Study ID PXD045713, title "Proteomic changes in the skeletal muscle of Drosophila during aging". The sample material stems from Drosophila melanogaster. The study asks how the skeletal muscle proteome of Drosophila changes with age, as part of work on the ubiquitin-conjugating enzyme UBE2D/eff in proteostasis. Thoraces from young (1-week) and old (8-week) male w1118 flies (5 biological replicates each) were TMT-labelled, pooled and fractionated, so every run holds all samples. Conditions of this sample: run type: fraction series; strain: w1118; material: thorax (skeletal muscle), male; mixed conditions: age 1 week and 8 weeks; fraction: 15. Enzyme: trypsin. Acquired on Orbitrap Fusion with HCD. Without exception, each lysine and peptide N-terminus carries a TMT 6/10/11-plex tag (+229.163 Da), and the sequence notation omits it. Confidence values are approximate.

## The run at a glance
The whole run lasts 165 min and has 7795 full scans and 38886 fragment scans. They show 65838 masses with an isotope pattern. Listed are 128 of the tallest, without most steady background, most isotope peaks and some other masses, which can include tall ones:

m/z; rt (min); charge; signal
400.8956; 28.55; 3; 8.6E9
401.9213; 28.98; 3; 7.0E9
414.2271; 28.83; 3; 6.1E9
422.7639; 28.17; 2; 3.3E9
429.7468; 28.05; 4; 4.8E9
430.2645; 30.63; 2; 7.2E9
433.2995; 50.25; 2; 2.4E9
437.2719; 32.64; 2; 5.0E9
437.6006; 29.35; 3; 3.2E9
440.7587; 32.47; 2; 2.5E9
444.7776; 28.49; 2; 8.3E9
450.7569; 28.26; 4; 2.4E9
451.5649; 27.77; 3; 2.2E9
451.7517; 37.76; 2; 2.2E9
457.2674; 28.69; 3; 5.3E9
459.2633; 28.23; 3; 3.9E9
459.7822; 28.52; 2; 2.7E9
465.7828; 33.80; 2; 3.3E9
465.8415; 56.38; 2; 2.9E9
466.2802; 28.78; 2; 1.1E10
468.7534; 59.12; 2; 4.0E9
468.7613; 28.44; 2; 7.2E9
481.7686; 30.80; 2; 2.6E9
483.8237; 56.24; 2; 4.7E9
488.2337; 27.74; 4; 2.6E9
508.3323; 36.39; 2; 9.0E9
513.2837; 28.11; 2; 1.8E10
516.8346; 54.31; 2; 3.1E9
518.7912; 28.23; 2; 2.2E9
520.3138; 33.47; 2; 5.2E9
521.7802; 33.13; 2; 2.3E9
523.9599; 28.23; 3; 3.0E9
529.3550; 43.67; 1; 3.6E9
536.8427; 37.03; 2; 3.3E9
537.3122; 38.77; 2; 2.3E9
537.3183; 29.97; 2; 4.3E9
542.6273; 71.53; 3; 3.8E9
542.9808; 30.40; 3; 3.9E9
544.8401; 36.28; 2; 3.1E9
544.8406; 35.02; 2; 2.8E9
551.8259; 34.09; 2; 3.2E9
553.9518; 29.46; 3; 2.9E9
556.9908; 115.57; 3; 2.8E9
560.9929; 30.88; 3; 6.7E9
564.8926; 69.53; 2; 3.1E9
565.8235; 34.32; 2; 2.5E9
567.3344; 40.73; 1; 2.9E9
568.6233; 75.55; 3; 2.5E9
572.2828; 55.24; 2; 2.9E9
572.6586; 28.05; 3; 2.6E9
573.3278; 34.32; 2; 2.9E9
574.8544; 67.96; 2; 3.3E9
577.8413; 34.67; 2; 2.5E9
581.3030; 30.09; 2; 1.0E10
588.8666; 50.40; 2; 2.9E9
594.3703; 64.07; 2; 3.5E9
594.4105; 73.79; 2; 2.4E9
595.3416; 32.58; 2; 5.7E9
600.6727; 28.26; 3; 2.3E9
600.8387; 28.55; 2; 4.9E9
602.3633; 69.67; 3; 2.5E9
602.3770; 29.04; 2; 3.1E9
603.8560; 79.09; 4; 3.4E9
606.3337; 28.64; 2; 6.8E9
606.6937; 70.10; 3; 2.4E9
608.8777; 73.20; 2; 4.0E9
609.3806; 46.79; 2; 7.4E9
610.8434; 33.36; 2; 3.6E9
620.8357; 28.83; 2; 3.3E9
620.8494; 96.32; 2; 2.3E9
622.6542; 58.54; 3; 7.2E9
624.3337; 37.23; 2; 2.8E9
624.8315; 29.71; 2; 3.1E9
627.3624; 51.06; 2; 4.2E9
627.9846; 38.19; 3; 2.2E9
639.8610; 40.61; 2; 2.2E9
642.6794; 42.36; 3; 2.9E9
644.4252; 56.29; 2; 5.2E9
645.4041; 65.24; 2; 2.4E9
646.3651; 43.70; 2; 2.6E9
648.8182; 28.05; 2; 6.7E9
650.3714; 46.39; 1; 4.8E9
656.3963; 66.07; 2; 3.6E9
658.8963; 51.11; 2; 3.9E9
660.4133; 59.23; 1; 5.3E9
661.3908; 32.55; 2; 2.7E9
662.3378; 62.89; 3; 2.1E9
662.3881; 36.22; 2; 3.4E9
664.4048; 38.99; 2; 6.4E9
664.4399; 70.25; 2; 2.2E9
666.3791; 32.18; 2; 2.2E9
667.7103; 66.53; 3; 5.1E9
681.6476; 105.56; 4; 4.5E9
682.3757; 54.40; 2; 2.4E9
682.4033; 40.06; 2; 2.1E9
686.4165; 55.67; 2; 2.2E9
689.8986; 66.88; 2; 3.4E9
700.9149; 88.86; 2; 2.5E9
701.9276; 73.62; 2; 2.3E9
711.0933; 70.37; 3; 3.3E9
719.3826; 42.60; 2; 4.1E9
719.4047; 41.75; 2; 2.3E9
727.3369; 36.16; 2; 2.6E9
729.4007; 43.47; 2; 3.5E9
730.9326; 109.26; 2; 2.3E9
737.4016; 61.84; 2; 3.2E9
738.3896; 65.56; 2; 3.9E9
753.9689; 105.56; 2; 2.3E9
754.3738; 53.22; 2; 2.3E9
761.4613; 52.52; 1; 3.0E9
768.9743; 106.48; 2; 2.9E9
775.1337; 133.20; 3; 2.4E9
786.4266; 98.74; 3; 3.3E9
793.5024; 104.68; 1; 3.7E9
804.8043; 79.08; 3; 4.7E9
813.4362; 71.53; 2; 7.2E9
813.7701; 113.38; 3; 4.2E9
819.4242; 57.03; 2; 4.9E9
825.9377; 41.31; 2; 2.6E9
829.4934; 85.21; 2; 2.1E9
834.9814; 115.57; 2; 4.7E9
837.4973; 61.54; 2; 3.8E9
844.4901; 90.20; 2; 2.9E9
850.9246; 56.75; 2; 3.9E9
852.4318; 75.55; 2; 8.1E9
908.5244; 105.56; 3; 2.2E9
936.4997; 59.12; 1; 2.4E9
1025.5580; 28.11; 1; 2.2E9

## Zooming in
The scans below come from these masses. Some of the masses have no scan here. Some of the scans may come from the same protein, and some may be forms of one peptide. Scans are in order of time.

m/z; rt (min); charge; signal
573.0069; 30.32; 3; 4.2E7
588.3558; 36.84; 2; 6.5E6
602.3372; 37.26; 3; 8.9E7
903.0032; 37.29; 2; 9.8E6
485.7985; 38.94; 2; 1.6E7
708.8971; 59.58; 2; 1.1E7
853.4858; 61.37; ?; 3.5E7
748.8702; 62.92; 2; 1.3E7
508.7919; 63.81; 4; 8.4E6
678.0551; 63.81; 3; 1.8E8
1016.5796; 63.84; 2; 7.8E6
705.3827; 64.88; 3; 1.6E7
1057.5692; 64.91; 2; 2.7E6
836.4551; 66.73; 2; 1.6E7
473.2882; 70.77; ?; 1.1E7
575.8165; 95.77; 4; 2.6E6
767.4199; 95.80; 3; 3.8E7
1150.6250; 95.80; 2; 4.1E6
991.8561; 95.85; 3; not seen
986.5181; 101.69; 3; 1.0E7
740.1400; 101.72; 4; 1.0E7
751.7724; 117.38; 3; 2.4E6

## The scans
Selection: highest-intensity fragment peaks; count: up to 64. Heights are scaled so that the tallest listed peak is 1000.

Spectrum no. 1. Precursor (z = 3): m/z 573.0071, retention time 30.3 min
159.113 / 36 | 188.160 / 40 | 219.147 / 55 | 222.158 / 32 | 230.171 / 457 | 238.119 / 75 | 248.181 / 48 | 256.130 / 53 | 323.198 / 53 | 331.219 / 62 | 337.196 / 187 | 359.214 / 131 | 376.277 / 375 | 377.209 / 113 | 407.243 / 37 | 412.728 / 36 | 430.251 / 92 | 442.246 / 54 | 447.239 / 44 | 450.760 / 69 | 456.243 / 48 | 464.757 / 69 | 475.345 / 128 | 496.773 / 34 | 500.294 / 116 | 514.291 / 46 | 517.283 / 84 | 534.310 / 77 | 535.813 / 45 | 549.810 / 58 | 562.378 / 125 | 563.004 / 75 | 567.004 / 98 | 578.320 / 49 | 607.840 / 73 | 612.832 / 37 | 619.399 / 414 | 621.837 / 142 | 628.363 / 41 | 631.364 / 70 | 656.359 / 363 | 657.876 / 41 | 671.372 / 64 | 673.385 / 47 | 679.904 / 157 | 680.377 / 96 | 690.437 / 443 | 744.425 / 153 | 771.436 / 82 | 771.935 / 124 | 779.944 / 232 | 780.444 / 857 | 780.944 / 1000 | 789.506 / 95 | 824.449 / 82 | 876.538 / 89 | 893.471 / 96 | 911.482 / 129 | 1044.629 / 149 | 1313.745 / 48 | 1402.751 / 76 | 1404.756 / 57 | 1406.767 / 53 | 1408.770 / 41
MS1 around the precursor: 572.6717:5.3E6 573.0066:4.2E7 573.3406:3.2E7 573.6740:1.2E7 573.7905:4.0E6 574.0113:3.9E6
Peak identities:
230.17 whole tag
238.12 internal-PAS-H2O
256.13 internal-PAS
331.22 a1
337.20 b4(2+)
359.21 b1
376.28 y1
377.21 b5-NH3(2+)
412.73 b6-NH3(2+)
430.25 b2
456.24 b7-NH3(2+)
464.76 b7(2+)
475.35 y2
514.29 b8(2+)
517.28 b3
549.81 b9(2+)
562.38 y3
567.00 prec-H2O(3+)
578.32 b10(2+)
612.83 b11-H2O(2+)
619.40 y4
621.84 b11(2+)
656.36 b4-NH3
671.37 b12(2+)
673.39 b4
679.90 y12(2+)
690.44 y5
789.51 y6
824.45 b6-NH3
876.54 y7
911.48 b7-NH3
1044.63 y9
Putative peptide: EASRPASVAGSVK
Confidence in the match: 0.99
From: Microtubule-associated protein futsch (futsch, Q9W596)

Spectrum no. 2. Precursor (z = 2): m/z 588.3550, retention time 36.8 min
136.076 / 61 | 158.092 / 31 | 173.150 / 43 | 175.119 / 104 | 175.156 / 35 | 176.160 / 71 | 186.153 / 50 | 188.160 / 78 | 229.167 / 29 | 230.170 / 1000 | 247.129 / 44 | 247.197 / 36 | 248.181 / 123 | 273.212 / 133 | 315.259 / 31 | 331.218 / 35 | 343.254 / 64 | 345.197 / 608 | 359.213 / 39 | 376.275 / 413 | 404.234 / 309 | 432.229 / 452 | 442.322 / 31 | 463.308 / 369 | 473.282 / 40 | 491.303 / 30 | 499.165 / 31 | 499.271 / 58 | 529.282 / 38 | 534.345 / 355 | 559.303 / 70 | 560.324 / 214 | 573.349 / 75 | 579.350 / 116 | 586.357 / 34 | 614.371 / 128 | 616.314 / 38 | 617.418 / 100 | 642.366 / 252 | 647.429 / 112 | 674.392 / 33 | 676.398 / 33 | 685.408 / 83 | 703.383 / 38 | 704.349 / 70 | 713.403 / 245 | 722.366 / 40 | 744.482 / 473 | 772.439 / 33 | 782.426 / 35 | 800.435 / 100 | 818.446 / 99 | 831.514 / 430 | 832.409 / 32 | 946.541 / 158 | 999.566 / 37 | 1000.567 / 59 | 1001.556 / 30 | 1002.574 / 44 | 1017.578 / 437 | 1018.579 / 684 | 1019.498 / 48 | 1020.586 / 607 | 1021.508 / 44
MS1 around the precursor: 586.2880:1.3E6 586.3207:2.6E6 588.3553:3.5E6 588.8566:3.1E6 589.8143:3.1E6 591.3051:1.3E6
Peak identities:
230.17 whole tag
345.20 b1
376.28 y1
404.23 a2
432.23 b2
463.31 y2
529.28 b3
534.35 y3
579.35 prec-H2O(2+)
614.37 a4
642.37 b4
647.43 y4
685.41 a5
713.40 b5
744.48 y5
772.44 a6
782.43 b6-H2O
800.44 b6
831.51 y6
Putative peptide: DSPLASK
Confidence in the match: 0.95
From: Microtubule-associated protein futsch (futsch, Q9W596)

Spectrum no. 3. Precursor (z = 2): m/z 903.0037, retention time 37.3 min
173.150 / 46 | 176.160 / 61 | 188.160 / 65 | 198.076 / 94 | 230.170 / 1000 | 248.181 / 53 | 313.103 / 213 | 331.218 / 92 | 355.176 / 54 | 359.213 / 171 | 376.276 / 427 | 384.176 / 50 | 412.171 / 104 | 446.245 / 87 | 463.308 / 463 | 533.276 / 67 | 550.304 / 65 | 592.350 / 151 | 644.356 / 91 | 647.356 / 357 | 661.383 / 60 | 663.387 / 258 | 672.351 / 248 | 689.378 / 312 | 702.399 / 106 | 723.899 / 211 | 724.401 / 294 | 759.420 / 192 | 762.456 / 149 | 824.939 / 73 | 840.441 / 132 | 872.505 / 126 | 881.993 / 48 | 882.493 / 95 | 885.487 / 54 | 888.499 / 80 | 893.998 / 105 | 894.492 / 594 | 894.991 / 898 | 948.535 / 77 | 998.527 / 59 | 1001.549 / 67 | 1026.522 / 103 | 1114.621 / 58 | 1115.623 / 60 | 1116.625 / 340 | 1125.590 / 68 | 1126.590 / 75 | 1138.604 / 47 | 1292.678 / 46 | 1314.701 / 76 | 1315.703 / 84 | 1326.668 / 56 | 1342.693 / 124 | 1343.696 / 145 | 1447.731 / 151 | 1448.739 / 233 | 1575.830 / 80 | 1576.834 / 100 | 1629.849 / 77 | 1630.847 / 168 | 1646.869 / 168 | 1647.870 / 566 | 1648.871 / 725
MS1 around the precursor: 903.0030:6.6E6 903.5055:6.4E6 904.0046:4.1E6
Peak identities:
230.17 whole tag
331.22 a1
355.18 internal-PAW
359.21 b1
376.28 y1
446.25 b2
463.31 y2
533.28 b3
550.30 y8-NH3(2+)
592.35 y3
661.38 a4
663.39 y4
672.35 b4-NH3
689.38 b4
723.90 y11(2+)
724.40 y11(2+) M+1
762.46 y5
840.44 b6-NH3
894.00 prec-H2O(2+)
894.49 prec-NH3(2+)
894.99 prec-NH3(2+) M+1
948.54 y6
1026.52 b7-NH3
1116.63 y8
1125.59 b8-NH3
1126.59 b8-NH3 M+1
1314.70 a10
1315.70 a10 M+1
1342.69 b10
1343.70 b10 M+1
Putative peptide: ESSRPAWVAESK
Confidence in the match: 0.99
From: Microtubule-associated protein futsch (futsch, Q9W596)

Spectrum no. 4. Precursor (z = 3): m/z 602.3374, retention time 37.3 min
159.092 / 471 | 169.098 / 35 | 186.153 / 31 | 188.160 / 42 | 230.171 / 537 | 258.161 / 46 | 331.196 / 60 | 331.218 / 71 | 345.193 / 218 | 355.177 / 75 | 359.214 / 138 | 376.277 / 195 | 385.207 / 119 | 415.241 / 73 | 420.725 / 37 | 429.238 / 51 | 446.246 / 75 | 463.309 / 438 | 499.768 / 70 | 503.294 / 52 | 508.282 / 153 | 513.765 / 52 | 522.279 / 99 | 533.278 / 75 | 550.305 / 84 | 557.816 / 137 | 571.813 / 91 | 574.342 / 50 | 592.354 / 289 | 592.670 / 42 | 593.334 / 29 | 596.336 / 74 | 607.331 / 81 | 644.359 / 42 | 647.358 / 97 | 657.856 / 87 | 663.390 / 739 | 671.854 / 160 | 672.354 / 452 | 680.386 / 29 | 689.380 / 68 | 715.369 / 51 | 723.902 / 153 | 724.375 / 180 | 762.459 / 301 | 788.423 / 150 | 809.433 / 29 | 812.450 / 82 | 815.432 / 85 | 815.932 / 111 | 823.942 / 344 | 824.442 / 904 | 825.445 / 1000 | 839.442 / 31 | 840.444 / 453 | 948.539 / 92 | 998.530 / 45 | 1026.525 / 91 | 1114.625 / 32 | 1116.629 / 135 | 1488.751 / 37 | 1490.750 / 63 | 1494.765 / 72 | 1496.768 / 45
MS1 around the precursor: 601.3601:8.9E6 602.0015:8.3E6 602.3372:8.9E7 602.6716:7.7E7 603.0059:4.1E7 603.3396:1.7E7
The same neutral mass as scan 3, in a different charge state and at about the same time. The peaks in common include scan 3's y1, y2, y3, y4, y5, y6, y8 and y11(2+).
Peak identities:
159.09 immonium W
169.10 internal-PA
230.17 whole tag
331.22 a1
345.19 b4(2+)
355.18 internal-PAW
359.21 b1
376.28 y1
385.21 b5-NH3(2+)
420.73 b6-NH3(2+)
429.24 b6(2+)
446.25 b2
463.31 y2
513.77 b7-NH3(2+)
522.28 b7(2+)
533.28 b3
550.31 y8-NH3(2+)
571.81 b8(2+)
574.34 y3-H2O
592.35 y3
596.34 prec-H2O(3+)
607.33 b9(2+)
663.39 y4
671.85 b10(2+)
672.35 b4-NH3
680.39 y10(2+)
689.38 b4
715.37 b11(2+)
723.90 y11(2+)
762.46 y5
840.44 b6-NH3
948.54 y6
1026.53 b7-NH3
1116.63 y8
Putative peptide: ESSRPAWVAESK
Confidence in the match: 0.99
From: Microtubule-associated protein futsch (futsch, Q9W596)

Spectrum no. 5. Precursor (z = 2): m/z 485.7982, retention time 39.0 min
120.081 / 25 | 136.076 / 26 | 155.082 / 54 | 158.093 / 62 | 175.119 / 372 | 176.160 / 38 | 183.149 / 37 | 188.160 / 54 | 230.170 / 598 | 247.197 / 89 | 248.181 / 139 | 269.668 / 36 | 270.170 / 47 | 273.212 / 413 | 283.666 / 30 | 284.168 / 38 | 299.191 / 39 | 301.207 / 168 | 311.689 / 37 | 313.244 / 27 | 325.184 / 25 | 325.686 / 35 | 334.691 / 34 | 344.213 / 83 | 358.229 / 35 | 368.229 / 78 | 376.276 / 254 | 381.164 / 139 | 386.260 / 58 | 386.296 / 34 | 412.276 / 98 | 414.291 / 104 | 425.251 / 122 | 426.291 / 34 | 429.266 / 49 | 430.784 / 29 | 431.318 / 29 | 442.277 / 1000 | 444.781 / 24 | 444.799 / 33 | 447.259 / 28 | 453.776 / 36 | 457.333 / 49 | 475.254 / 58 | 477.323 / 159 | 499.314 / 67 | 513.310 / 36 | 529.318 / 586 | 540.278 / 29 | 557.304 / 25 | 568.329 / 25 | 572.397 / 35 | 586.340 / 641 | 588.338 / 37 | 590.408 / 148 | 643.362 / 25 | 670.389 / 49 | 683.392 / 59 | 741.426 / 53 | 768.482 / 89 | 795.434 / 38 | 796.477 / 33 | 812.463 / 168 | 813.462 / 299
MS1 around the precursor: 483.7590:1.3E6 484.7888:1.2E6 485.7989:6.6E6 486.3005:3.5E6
Peak identities: no assignments
Putative peptide: unknown

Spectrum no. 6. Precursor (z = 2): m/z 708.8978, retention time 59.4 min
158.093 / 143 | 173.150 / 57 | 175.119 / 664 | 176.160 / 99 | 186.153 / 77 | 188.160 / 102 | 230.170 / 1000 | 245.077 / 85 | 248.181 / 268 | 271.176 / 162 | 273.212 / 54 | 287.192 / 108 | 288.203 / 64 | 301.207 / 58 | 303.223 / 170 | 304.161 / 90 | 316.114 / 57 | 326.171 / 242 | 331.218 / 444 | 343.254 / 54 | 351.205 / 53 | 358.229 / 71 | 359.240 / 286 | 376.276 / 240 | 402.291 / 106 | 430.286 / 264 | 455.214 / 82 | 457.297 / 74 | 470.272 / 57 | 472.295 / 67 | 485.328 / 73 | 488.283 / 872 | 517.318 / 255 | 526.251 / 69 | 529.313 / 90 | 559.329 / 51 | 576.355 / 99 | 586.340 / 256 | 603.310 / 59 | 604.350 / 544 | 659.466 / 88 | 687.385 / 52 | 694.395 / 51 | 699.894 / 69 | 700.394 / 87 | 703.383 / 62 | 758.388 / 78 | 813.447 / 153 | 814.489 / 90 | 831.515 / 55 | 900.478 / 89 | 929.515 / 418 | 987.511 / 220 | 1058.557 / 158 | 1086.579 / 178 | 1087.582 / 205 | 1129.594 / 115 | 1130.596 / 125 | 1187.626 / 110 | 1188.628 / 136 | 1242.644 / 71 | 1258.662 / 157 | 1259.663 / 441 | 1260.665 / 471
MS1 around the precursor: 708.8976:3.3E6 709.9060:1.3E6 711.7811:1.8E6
Peak identities:
158.09 y1-NH3
175.12 y1
230.17 whole tag
245.08 internal-DE
271.18 y2-NH3
288.20 y2
303.22 a1
316.11 internal-DEA
326.17 internal-PLD
331.22 b1
359.24 y3
402.29 a2
430.29 b2
455.21 internal-PLDE
470.27 y4-H2O
488.28 y4
517.32 b3
526.25 internal-PLDEA
576.36 a4
586.34 b4-H2O
603.31 y5
604.35 b4
699.89 prec-H2O(2+)
700.39 prec-H2O(2+) M+1
813.45 y7
814.49 b6
900.48 y8
929.52 b7
987.51 y9
1058.56 b8
1086.58 y10
1087.58 y10 M+1
1129.59 b9
1130.60 b9 M+1
Putative peptide: TVSSPLDEALR
Confidence in the match: 0.99
From: Microtubule-associated protein futsch (futsch, Q9W596)

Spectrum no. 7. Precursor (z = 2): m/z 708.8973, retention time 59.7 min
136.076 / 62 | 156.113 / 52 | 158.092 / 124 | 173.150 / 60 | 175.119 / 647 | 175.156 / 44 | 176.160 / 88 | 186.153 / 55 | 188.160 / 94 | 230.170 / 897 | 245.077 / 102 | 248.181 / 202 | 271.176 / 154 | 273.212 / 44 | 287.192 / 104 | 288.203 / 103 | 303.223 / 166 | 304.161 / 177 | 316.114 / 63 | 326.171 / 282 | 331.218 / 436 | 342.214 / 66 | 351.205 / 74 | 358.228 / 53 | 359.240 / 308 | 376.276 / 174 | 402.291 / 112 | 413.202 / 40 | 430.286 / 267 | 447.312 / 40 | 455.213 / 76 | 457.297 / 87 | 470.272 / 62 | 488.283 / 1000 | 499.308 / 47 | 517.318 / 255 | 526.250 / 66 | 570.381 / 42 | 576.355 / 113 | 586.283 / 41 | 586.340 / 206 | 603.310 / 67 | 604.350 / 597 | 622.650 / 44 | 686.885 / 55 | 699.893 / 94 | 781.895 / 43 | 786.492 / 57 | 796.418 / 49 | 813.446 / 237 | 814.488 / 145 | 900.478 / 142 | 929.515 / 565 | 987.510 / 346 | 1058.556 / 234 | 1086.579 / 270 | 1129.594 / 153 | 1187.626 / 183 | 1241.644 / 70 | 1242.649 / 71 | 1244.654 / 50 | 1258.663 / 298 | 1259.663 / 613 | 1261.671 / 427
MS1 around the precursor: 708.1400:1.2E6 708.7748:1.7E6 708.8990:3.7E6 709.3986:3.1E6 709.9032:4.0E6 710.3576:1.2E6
Same precursor as scan 6 and at about the same time. Recurring here: scan 6's y2, y3, y4, y5, y7, y8, y9 and y10.
Peak identities:
158.09 y1-NH3
175.12 y1
230.17 whole tag
245.08 internal-DE
271.18 y2-NH3
288.20 y2
303.22 a1
316.11 internal-DEA
326.17 internal-PLD
331.22 b1
342.21 y3-NH3
359.24 y3
402.29 a2
413.20 internal-SPLD
430.29 b2
455.21 internal-PLDE
470.27 y4-H2O
488.28 y4
499.31 b3-H2O
517.32 b3
526.25 internal-PLDEA
576.36 a4
586.28 y5-NH3
586.34 b4-H2O
603.31 y5
604.35 b4
699.89 prec-H2O(2+)
786.49 a6
796.42 y7-NH3
813.45 y7
814.49 b6
900.48 y8
929.52 b7
987.51 y9
1058.56 b8
1086.58 y10
1129.59 b9
Putative peptide: TVSSPLDEALR
Confidence in the match: 0.99
From: Microtubule-associated protein futsch (futsch, Q9W596)

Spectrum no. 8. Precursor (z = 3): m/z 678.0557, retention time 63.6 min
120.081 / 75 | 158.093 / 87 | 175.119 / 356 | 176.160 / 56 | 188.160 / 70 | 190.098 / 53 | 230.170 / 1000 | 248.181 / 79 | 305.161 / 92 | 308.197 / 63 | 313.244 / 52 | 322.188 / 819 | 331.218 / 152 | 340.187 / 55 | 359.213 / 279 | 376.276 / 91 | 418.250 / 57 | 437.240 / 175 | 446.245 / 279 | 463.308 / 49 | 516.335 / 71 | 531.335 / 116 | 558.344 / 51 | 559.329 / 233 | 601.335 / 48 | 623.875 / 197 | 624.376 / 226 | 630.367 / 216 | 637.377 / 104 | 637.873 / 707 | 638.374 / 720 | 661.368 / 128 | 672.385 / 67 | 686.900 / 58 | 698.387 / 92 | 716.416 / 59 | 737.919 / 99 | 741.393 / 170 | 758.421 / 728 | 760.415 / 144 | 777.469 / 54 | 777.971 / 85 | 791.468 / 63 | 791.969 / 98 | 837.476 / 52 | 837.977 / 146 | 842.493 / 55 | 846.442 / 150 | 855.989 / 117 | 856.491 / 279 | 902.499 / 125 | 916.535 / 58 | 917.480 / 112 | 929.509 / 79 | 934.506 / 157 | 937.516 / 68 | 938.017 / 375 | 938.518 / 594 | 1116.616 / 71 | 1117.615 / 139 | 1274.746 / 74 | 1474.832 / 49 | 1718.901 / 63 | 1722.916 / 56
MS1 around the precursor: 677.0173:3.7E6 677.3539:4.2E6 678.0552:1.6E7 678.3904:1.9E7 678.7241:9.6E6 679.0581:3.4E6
Peak identities:
120.08 immonium F
158.09 y1-NH3
175.12 y1
230.17 whole tag
305.16 y2-NH3
308.20 internal-PPI
322.19 y2
331.22 a1
340.19 internal-PIE
359.21 b1
418.25 a2
437.24 internal-PPIE
446.25 b2
516.34 internal-SAK
531.34 a3
558.34 y7(2+)
559.33 b3
630.37 b4
637.38 y9(2+)
637.87 b8(2+)
638.37 b8(2+) M+1
661.37 y5
672.39 prec-NH3(3+)
741.39 b5-H2O
758.42 y6
791.47 b11(2+)
791.97 b11(2+) M+1
837.48 y13(2+)
846.44 b6
855.99 b12(2+)
917.48 b7
1274.75 b8
Putative peptide: ESIAESAKPPIEFR
Confidence in the match: 0.99
From: Microtubule-associated protein futsch (futsch, Q9W596)

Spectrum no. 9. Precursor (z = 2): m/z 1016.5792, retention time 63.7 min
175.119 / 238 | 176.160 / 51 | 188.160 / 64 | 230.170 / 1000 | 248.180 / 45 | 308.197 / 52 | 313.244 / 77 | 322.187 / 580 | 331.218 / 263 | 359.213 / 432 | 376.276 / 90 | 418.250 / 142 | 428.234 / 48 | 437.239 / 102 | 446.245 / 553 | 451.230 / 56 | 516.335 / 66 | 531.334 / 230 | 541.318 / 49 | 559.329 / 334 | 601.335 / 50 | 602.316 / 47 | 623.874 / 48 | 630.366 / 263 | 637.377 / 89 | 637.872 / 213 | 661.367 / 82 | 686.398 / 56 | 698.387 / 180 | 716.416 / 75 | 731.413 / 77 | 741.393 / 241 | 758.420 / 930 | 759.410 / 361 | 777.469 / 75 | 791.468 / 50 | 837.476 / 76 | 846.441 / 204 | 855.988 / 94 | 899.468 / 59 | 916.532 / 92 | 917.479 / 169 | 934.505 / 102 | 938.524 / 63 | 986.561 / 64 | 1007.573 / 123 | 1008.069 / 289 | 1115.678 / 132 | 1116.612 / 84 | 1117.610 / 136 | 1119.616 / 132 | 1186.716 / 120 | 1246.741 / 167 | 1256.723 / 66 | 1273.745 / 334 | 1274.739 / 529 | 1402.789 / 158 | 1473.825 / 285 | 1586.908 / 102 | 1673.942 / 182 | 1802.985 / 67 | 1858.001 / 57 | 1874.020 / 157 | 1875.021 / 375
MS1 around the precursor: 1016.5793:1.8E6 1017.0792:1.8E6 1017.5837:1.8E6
The same neutral mass as scan 8, in a different charge state and at about the same time. Recurring here: that scan's b11(2+), b12(2+), y1, y2, y5, y6, y9(2+) and y13(2+).
Peak identities:
175.12 y1
230.17 whole tag
308.20 internal-PPI
322.19 y2
331.22 a1
359.21 b1
418.25 a2
428.23 b2-H2O
437.24 internal-PPIE
446.25 b2
451.23 y3
516.34 internal-SAK
531.33 a3
541.32 b3-H2O
559.33 b3
630.37 b4
637.38 y9(2+)
637.87 b8(2+)
661.37 y5
686.40 b9(2+)
731.41 a5
741.39 b5-H2O
758.42 y6
759.41 b5
791.47 b11(2+)
837.48 y13(2+)
846.44 b6
855.99 b12(2+)
899.47 b7-H2O
917.48 b7
1007.57 prec-H2O(2+)
1008.07 prec-NH3(2+)
1115.68 y7
1186.72 y8
1246.74 a8
1256.72 b8-H2O
1273.75 y9
1274.74 b8
1402.79 y10
1473.83 y11
1586.91 y12
1673.94 y13
Putative peptide: ESIAESAKPPIEFR
Confidence in the match: 0.99
From: Microtubule-associated protein futsch (futsch, Q9W596)

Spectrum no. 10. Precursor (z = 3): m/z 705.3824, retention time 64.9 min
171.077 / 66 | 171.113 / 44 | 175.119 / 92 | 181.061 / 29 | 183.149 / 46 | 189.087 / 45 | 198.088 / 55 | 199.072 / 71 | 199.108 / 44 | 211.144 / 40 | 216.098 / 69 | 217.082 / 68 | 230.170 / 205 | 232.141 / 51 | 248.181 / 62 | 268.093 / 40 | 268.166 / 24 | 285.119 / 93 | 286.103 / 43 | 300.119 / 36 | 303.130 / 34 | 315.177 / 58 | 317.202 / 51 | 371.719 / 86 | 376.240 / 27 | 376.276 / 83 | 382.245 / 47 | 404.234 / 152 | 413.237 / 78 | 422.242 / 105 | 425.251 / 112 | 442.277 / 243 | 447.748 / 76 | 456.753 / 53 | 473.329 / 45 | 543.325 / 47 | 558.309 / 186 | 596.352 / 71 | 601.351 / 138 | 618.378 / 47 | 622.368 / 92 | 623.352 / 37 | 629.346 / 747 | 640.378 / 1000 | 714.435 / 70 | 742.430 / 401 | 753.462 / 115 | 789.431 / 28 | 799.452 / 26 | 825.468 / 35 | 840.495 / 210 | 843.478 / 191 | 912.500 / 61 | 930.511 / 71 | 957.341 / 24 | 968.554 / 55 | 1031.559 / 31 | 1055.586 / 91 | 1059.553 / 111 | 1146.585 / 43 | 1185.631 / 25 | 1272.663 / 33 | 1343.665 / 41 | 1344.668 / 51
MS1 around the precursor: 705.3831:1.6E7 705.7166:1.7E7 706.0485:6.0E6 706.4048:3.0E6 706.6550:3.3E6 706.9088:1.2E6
Peak identities:
171.08 internal-TS-H2O
171.11 internal-LG
175.12 y1
183.15 internal-IP-CO
189.09 internal-TS
198.09 internal-SQ-H2O
199.07 internal-SE-H2O
199.11 internal-PT
211.14 internal-IP
216.10 internal-SQ
217.08 internal-SE
230.17 whole tag
232.14 y2
268.17 internal-PLG
285.12 internal-SQS-H2O
303.13 internal-SQS
317.20 b1
376.24 a2
404.23 b2
425.25 y4-NH3
442.28 y4
543.33 y5
558.31 b4
601.35 a5
622.37 y6-H2O
623.35 y6-NH3
629.35 b5
640.38 y6
714.44 a6
742.43 b6
753.46 y7
825.47 b7-H2O
840.50 y8
843.48 b7
912.50 b8-H2O
930.51 b8
968.55 y9
1031.56 a9
1055.59 y10
1059.55 b9
1146.59 b10
1343.67 b12-H2O
1344.67 b12-H2O M+1
Putative peptide: SSPGALTSESQSIPTPLGR
Confidence in the match: 0.99
From: Microtubule-associated protein futsch (futsch, Q9W596)

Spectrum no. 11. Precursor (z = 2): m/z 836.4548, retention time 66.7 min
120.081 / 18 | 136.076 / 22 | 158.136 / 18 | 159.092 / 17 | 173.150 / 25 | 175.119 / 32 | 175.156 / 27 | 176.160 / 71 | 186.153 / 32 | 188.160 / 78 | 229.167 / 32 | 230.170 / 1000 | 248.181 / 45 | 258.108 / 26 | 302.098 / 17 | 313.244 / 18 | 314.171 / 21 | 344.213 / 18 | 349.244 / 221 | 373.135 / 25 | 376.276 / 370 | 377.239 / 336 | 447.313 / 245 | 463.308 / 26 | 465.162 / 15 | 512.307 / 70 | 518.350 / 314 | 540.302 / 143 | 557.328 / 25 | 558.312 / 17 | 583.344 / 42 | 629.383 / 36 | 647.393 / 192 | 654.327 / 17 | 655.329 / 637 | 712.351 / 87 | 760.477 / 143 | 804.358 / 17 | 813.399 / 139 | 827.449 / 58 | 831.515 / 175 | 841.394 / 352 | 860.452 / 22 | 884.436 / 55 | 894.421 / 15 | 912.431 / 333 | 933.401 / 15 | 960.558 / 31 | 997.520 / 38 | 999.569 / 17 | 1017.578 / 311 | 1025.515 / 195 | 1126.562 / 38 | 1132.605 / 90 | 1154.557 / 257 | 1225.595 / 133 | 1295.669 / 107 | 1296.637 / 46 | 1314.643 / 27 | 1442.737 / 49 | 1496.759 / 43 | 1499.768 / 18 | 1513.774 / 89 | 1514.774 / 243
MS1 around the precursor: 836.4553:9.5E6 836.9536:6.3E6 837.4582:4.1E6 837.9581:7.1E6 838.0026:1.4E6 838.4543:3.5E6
Peak identities:
120.08 immonium F
136.08 immonium Y
230.17 whole tag
258.11 internal-GEA
302.10 internal-DGE
314.17 internal-EAL
349.24 a1
373.14 internal-DGEA
376.28 y1
377.24 b1
447.31 y2
465.16 internal-YDGE
512.31 a2
518.35 y3
540.30 b2
629.38 y4-H2O
647.39 y4
655.33 b3
712.35 b4
760.48 y5
813.40 a5
827.45 prec-H2O(2+)
831.52 y6
841.39 b5
884.44 a6
894.42 b6-H2O
912.43 b6
960.56 y7
997.52 a7
999.57 y8-H2O
1017.58 y8
1025.52 b7
1126.56 a8
1132.61 y9
1154.56 b8
1225.60 b9
1295.67 y10
1296.64 b10
Putative peptide: FYDGEALEAAK
Confidence in the match: 0.99
From: Phosphotriesterase-related protein (CG18473, Q9VHF2)

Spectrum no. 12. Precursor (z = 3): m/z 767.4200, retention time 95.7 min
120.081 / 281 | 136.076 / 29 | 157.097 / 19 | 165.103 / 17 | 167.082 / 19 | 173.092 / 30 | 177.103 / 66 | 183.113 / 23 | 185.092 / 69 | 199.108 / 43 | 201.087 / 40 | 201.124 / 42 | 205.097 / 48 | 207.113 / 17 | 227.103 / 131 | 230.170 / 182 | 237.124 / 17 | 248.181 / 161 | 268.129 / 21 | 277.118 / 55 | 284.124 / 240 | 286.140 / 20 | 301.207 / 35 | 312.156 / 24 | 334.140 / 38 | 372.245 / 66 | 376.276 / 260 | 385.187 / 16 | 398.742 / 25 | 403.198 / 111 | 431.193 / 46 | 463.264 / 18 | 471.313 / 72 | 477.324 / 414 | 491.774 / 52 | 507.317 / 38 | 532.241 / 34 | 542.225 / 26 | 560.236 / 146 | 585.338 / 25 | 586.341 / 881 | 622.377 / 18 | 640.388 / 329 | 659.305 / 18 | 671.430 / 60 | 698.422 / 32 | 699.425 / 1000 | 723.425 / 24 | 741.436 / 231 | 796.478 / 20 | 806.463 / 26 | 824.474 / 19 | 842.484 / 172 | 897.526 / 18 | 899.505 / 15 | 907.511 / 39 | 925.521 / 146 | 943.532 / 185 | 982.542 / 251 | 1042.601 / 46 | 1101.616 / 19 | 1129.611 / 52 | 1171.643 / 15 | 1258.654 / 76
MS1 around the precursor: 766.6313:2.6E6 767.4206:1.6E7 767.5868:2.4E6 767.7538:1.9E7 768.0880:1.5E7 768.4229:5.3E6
Peak identities:
120.08 immonium F
136.08 immonium Y
177.10 internal-GF-CO
183.11 internal-VT-H2O
199.11 internal-PE-CO
201.12 internal-VT
205.10 internal-GF
227.10 internal-PE
230.17 whole tag
277.12 internal-FE
284.12 internal-PEG
286.14 internal-AVD
301.21 b1
334.14 internal-EGF
372.25 b2
376.28 y1
431.19 internal-PEGF
463.26 y6-H2O(2+)
471.31 b3
477.32 y2
560.24 internal-PEGFE
586.34 b4
622.38 y3-H2O
640.39 y3
659.31 internal-PEGFEV
671.43 a5
699.43 b5
723.43 y4-H2O
741.44 y4
796.48 b6
824.47 y5-H2O
842.48 y5
897.53 a7
907.51 b7-H2O
925.52 b7
943.53 y6
982.54 b8
1042.60 y7
1101.62 a9
1129.61 b9
1171.64 y8
1258.65 b10
Putative peptide: AAVDIPEGFEVTTTYTK
Confidence in the match: 0.99
From: RE62495p (SmydA-9, Q8SYH2)

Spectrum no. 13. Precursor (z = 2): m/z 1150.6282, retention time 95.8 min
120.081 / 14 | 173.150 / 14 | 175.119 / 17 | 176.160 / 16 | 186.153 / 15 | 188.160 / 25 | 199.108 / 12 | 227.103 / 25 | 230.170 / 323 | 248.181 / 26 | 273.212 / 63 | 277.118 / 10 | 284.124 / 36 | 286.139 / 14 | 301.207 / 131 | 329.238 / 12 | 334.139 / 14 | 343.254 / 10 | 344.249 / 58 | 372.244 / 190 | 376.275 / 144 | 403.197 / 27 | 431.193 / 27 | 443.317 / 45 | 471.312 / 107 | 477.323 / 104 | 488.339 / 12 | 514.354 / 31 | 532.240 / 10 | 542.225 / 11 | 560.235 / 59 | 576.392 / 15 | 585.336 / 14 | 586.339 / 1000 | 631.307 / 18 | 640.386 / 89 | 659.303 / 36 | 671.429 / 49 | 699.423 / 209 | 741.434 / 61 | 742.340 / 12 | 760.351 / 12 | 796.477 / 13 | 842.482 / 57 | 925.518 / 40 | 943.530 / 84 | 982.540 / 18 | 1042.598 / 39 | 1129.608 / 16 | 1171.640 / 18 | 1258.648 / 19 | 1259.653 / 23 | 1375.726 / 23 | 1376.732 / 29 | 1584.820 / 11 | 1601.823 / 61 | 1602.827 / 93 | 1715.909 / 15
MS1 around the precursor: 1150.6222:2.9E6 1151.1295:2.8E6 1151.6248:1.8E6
Same neutral mass as scan 12, at another charge and at about the same time. Shared peaks include that scan's y1, y2, y3, y4, y5, y6, y7 and y8.
Peak identities:
120.08 immonium F
199.11 internal-PE-CO
227.10 internal-PE
230.17 whole tag
273.21 a1
277.12 internal-FE
284.12 internal-PEG
286.14 internal-AVD
301.21 b1
334.14 internal-EGF
344.25 a2
372.24 b2
376.28 y1
431.19 internal-PEGF
443.32 a3
471.31 b3
477.32 y2
560.24 internal-PEGFE
586.34 b4
640.39 y3
659.30 internal-PEGFEV
671.43 a5
699.42 b5
741.43 y4
796.48 b6
842.48 y5
925.52 b7
943.53 y6
982.54 b8
1042.60 y7
1129.61 b9
1171.64 y8
1258.65 b10
1259.65 b10 M+1
1375.73 y10
1376.73 y10 M+1
1601.82 y12
1602.83 y12 M+1
Putative peptide: AAVDIPEGFEVTTTYTK
Confidence in the match: 0.99
From: RE62495p (SmydA-9, Q8SYH2)

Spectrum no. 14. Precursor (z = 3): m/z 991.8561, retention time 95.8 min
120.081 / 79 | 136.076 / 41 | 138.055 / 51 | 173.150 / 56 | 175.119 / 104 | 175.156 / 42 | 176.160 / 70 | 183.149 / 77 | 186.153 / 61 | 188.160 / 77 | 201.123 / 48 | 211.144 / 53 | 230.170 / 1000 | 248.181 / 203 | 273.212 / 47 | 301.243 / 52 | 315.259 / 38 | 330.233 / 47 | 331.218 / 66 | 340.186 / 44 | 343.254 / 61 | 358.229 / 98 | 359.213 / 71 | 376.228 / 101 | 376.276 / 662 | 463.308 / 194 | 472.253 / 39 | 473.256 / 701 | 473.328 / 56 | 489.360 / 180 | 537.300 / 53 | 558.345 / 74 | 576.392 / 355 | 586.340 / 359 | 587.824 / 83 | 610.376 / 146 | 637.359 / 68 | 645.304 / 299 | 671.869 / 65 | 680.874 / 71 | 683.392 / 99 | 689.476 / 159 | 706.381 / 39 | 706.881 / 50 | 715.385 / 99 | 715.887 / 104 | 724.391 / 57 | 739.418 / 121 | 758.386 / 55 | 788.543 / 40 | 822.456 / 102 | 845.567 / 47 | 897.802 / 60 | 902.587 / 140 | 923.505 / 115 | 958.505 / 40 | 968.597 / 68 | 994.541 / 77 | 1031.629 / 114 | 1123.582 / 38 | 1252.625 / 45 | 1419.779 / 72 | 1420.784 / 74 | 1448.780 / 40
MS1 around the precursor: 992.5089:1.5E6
Peak identities:
120.08 immonium F
230.17 whole tag
340.19 internal-PIE
376.28 y1
463.31 y2
472.25 internal-PGFVA
537.30 b8(2+)
587.82 b9(2+)
610.38 y3
637.36 b10(2+)
671.87 b11-H2O(2+)
680.87 b11(2+)
715.39 b12-H2O(2+)
715.89 b12-H2O(2+) M+1
724.39 b12(2+)
739.42 y4
822.46 y5-CH4SO
923.51 y6-CH4SO
958.51 b16(2+)
994.54 y7-CH4SO
1123.58 y8-CH4SO
1252.63 y9-CH4SO
Putative peptide: SRPGFVAETVSSPIEEATM(+15.99)EFSK
Confidence in the match: 0.90
From: Microtubule-associated protein futsch (futsch, Q9W596)

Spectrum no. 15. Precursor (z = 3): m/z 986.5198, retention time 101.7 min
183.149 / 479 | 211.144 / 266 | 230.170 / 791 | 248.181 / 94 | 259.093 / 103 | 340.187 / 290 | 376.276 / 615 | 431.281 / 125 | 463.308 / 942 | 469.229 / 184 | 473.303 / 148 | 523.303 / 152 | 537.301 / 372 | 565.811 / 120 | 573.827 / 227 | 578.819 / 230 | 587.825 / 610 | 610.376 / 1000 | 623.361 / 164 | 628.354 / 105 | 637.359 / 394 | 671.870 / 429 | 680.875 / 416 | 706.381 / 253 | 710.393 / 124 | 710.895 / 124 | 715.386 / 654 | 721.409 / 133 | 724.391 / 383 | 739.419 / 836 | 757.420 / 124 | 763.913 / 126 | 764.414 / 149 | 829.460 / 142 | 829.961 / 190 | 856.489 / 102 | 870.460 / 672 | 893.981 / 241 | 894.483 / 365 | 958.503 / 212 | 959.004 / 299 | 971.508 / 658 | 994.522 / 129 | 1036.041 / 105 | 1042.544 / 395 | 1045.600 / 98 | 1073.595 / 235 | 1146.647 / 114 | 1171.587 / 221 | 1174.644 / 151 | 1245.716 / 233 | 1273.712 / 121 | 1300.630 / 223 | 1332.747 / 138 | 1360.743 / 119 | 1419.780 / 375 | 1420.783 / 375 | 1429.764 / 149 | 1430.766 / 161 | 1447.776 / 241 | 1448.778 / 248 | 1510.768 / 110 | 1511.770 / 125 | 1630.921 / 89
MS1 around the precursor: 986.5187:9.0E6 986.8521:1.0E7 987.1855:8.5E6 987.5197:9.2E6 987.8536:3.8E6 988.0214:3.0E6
Against scan 14, the neutral mass is about 16.01 Da lighter. Recurring here: that scan's b10(2+), b11(2+), b12(2+), b16(2+), y1, y2, y3 and y4.
Peak identities:
183.15 internal-PI-CO
211.14 internal-PI
230.17 whole tag
259.09 internal-EE
340.19 internal-PIE
376.28 y1
463.31 y2
469.23 internal-PIEE
473.30 b2
537.30 b8(2+)
578.82 b9-H2O(2+)
587.83 b9(2+)
610.38 y3
628.35 b10-H2O(2+)
637.36 b10(2+)
671.87 b11-H2O(2+)
680.88 b11(2+)
715.39 b12-H2O(2+)
721.41 y4-H2O
724.39 b12(2+)
739.42 y4
757.42 b5-NH3
763.91 b13-H2O(2+)
764.41 b13-H2O(2+) M+1
829.46 b14(2+)
829.96 b14(2+) M+1
856.49 b6-NH3
870.46 y5
893.98 b15(2+)
894.48 b15(2+) M+1
958.50 b16(2+)
959.00 b16(2+) M+1
971.51 y6
1036.04 b18-NH3(2+)
1042.54 y7
1045.60 a8
1073.60 b8
1146.65 a9
1171.59 y8
1174.64 b9
1245.72 a10
1273.71 b10
1300.63 y9
1332.75 a11
1360.74 b11
1419.78 a12
1420.78 a12 M+1
1429.76 b12-H2O
1430.77 b12-H2O M+1
1447.78 b12
1448.78 b12 M+1
1510.77 y11
1511.77 y11 M+1
Putative peptide: SRPGFVAETVSSPIEEATMEFSK
Confidence in the match: 0.99
From: Microtubule-associated protein futsch (futsch, Q9W596)

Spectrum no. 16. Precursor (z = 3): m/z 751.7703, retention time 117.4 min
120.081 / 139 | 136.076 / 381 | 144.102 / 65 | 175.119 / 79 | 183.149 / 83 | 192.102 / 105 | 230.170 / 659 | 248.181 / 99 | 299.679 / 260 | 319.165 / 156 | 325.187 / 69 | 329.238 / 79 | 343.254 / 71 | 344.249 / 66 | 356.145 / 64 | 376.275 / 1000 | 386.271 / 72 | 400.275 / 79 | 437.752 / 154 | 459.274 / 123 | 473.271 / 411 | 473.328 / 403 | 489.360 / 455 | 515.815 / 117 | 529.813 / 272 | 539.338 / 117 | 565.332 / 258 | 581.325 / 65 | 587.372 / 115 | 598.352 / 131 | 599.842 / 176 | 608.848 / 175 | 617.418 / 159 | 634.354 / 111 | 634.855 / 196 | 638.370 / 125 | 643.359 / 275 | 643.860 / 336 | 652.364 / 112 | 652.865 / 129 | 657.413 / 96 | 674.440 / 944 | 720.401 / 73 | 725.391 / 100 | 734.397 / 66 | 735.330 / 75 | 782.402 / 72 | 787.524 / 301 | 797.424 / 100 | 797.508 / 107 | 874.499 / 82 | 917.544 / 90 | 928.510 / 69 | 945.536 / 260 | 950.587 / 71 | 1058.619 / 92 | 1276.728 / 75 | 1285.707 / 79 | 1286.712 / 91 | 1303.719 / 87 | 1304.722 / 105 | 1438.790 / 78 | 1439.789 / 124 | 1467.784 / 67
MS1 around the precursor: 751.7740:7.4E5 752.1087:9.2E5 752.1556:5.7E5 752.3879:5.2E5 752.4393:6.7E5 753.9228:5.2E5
Peak identities:
136.08 immonium Y
230.17 whole tag
299.68 b3(2+)
376.28 y1
386.27 b1
437.75 b5(2+)
473.27 b6(2+)
489.36 y2
529.81 b7(2+)
565.33 b8(2+)
581.33 b3-NH3
598.35 b3
599.84 b9-H2O(2+)
608.85 b9(2+)
617.42 y3
643.36 b10-H2O(2+)
643.86 b10-H2O(2+) M+1
652.36 b10(2+)
652.87 b10(2+) M+1
657.41 y4-NH3
674.44 y4
787.52 y5
874.50 b5
917.54 a6
928.51 b6-NH3
945.54 b6
950.59 y6
1058.62 b7
1285.71 b10-H2O
1286.71 b10-H2O M+1
1303.72 b10
1304.72 b10 M+1
Putative peptide: RPDLYAIASSYIGQLK
Confidence in the match: 0.99
From: THO complex subunit 2 (tho2, E2QCS8)

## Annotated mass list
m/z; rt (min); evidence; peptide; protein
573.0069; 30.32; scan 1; EASRPASVAGSVK; futsch
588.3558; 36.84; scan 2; DSPLASK; futsch
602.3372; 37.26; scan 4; ESSRPAWVAESK; futsch
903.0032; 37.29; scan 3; ESSRPAWVAESK; futsch
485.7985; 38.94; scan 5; unknown; -
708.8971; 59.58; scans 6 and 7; TVSSPLDEALR; futsch
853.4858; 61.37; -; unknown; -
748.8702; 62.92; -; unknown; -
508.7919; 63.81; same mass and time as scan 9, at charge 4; ESIAESAKPPIEFR; futsch
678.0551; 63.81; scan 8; ESIAESAKPPIEFR; futsch
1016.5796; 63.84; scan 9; ESIAESAKPPIEFR; futsch
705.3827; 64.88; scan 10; SSPGALTSESQSIPTPLGR; futsch
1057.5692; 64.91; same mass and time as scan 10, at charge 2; SSPGALTSESQSIPTPLGR; futsch
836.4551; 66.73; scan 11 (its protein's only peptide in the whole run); FYDGEALEAAK; CG18473 (rests on one peptide)
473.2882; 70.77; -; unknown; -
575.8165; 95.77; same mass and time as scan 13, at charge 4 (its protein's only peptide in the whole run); AAVDIPEGFEVTTTYTK; SmydA-9 (rests on one peptide)
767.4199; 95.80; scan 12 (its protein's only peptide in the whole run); AAVDIPEGFEVTTTYTK; SmydA-9 (rests on one peptide)
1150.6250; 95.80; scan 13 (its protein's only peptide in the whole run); AAVDIPEGFEVTTTYTK; SmydA-9 (rests on one peptide)
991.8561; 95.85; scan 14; SRPGFVAETVSSPIEEATM(+15.99)EFSK; futsch
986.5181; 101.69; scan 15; SRPGFVAETVSSPIEEATMEFSK; futsch
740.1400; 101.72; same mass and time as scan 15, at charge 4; SRPGFVAETVSSPIEEATMEFSK; futsch
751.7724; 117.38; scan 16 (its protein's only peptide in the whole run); RPDLYAIASSYIGQLK; tho2 (rests on one peptide)

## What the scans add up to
- Scans 1, 2, 3, 4, 6, 7, 8, 9, 10, 14 and 15: 7 peptides of Microtubule-associated protein futsch (futsch, Q9W596). These scans cover residues 1694-1707, 1731-1737, 2626-2648, 2711-2721, 2755-2766, 3437-3449 and 4917-4935 of its 5495 residues.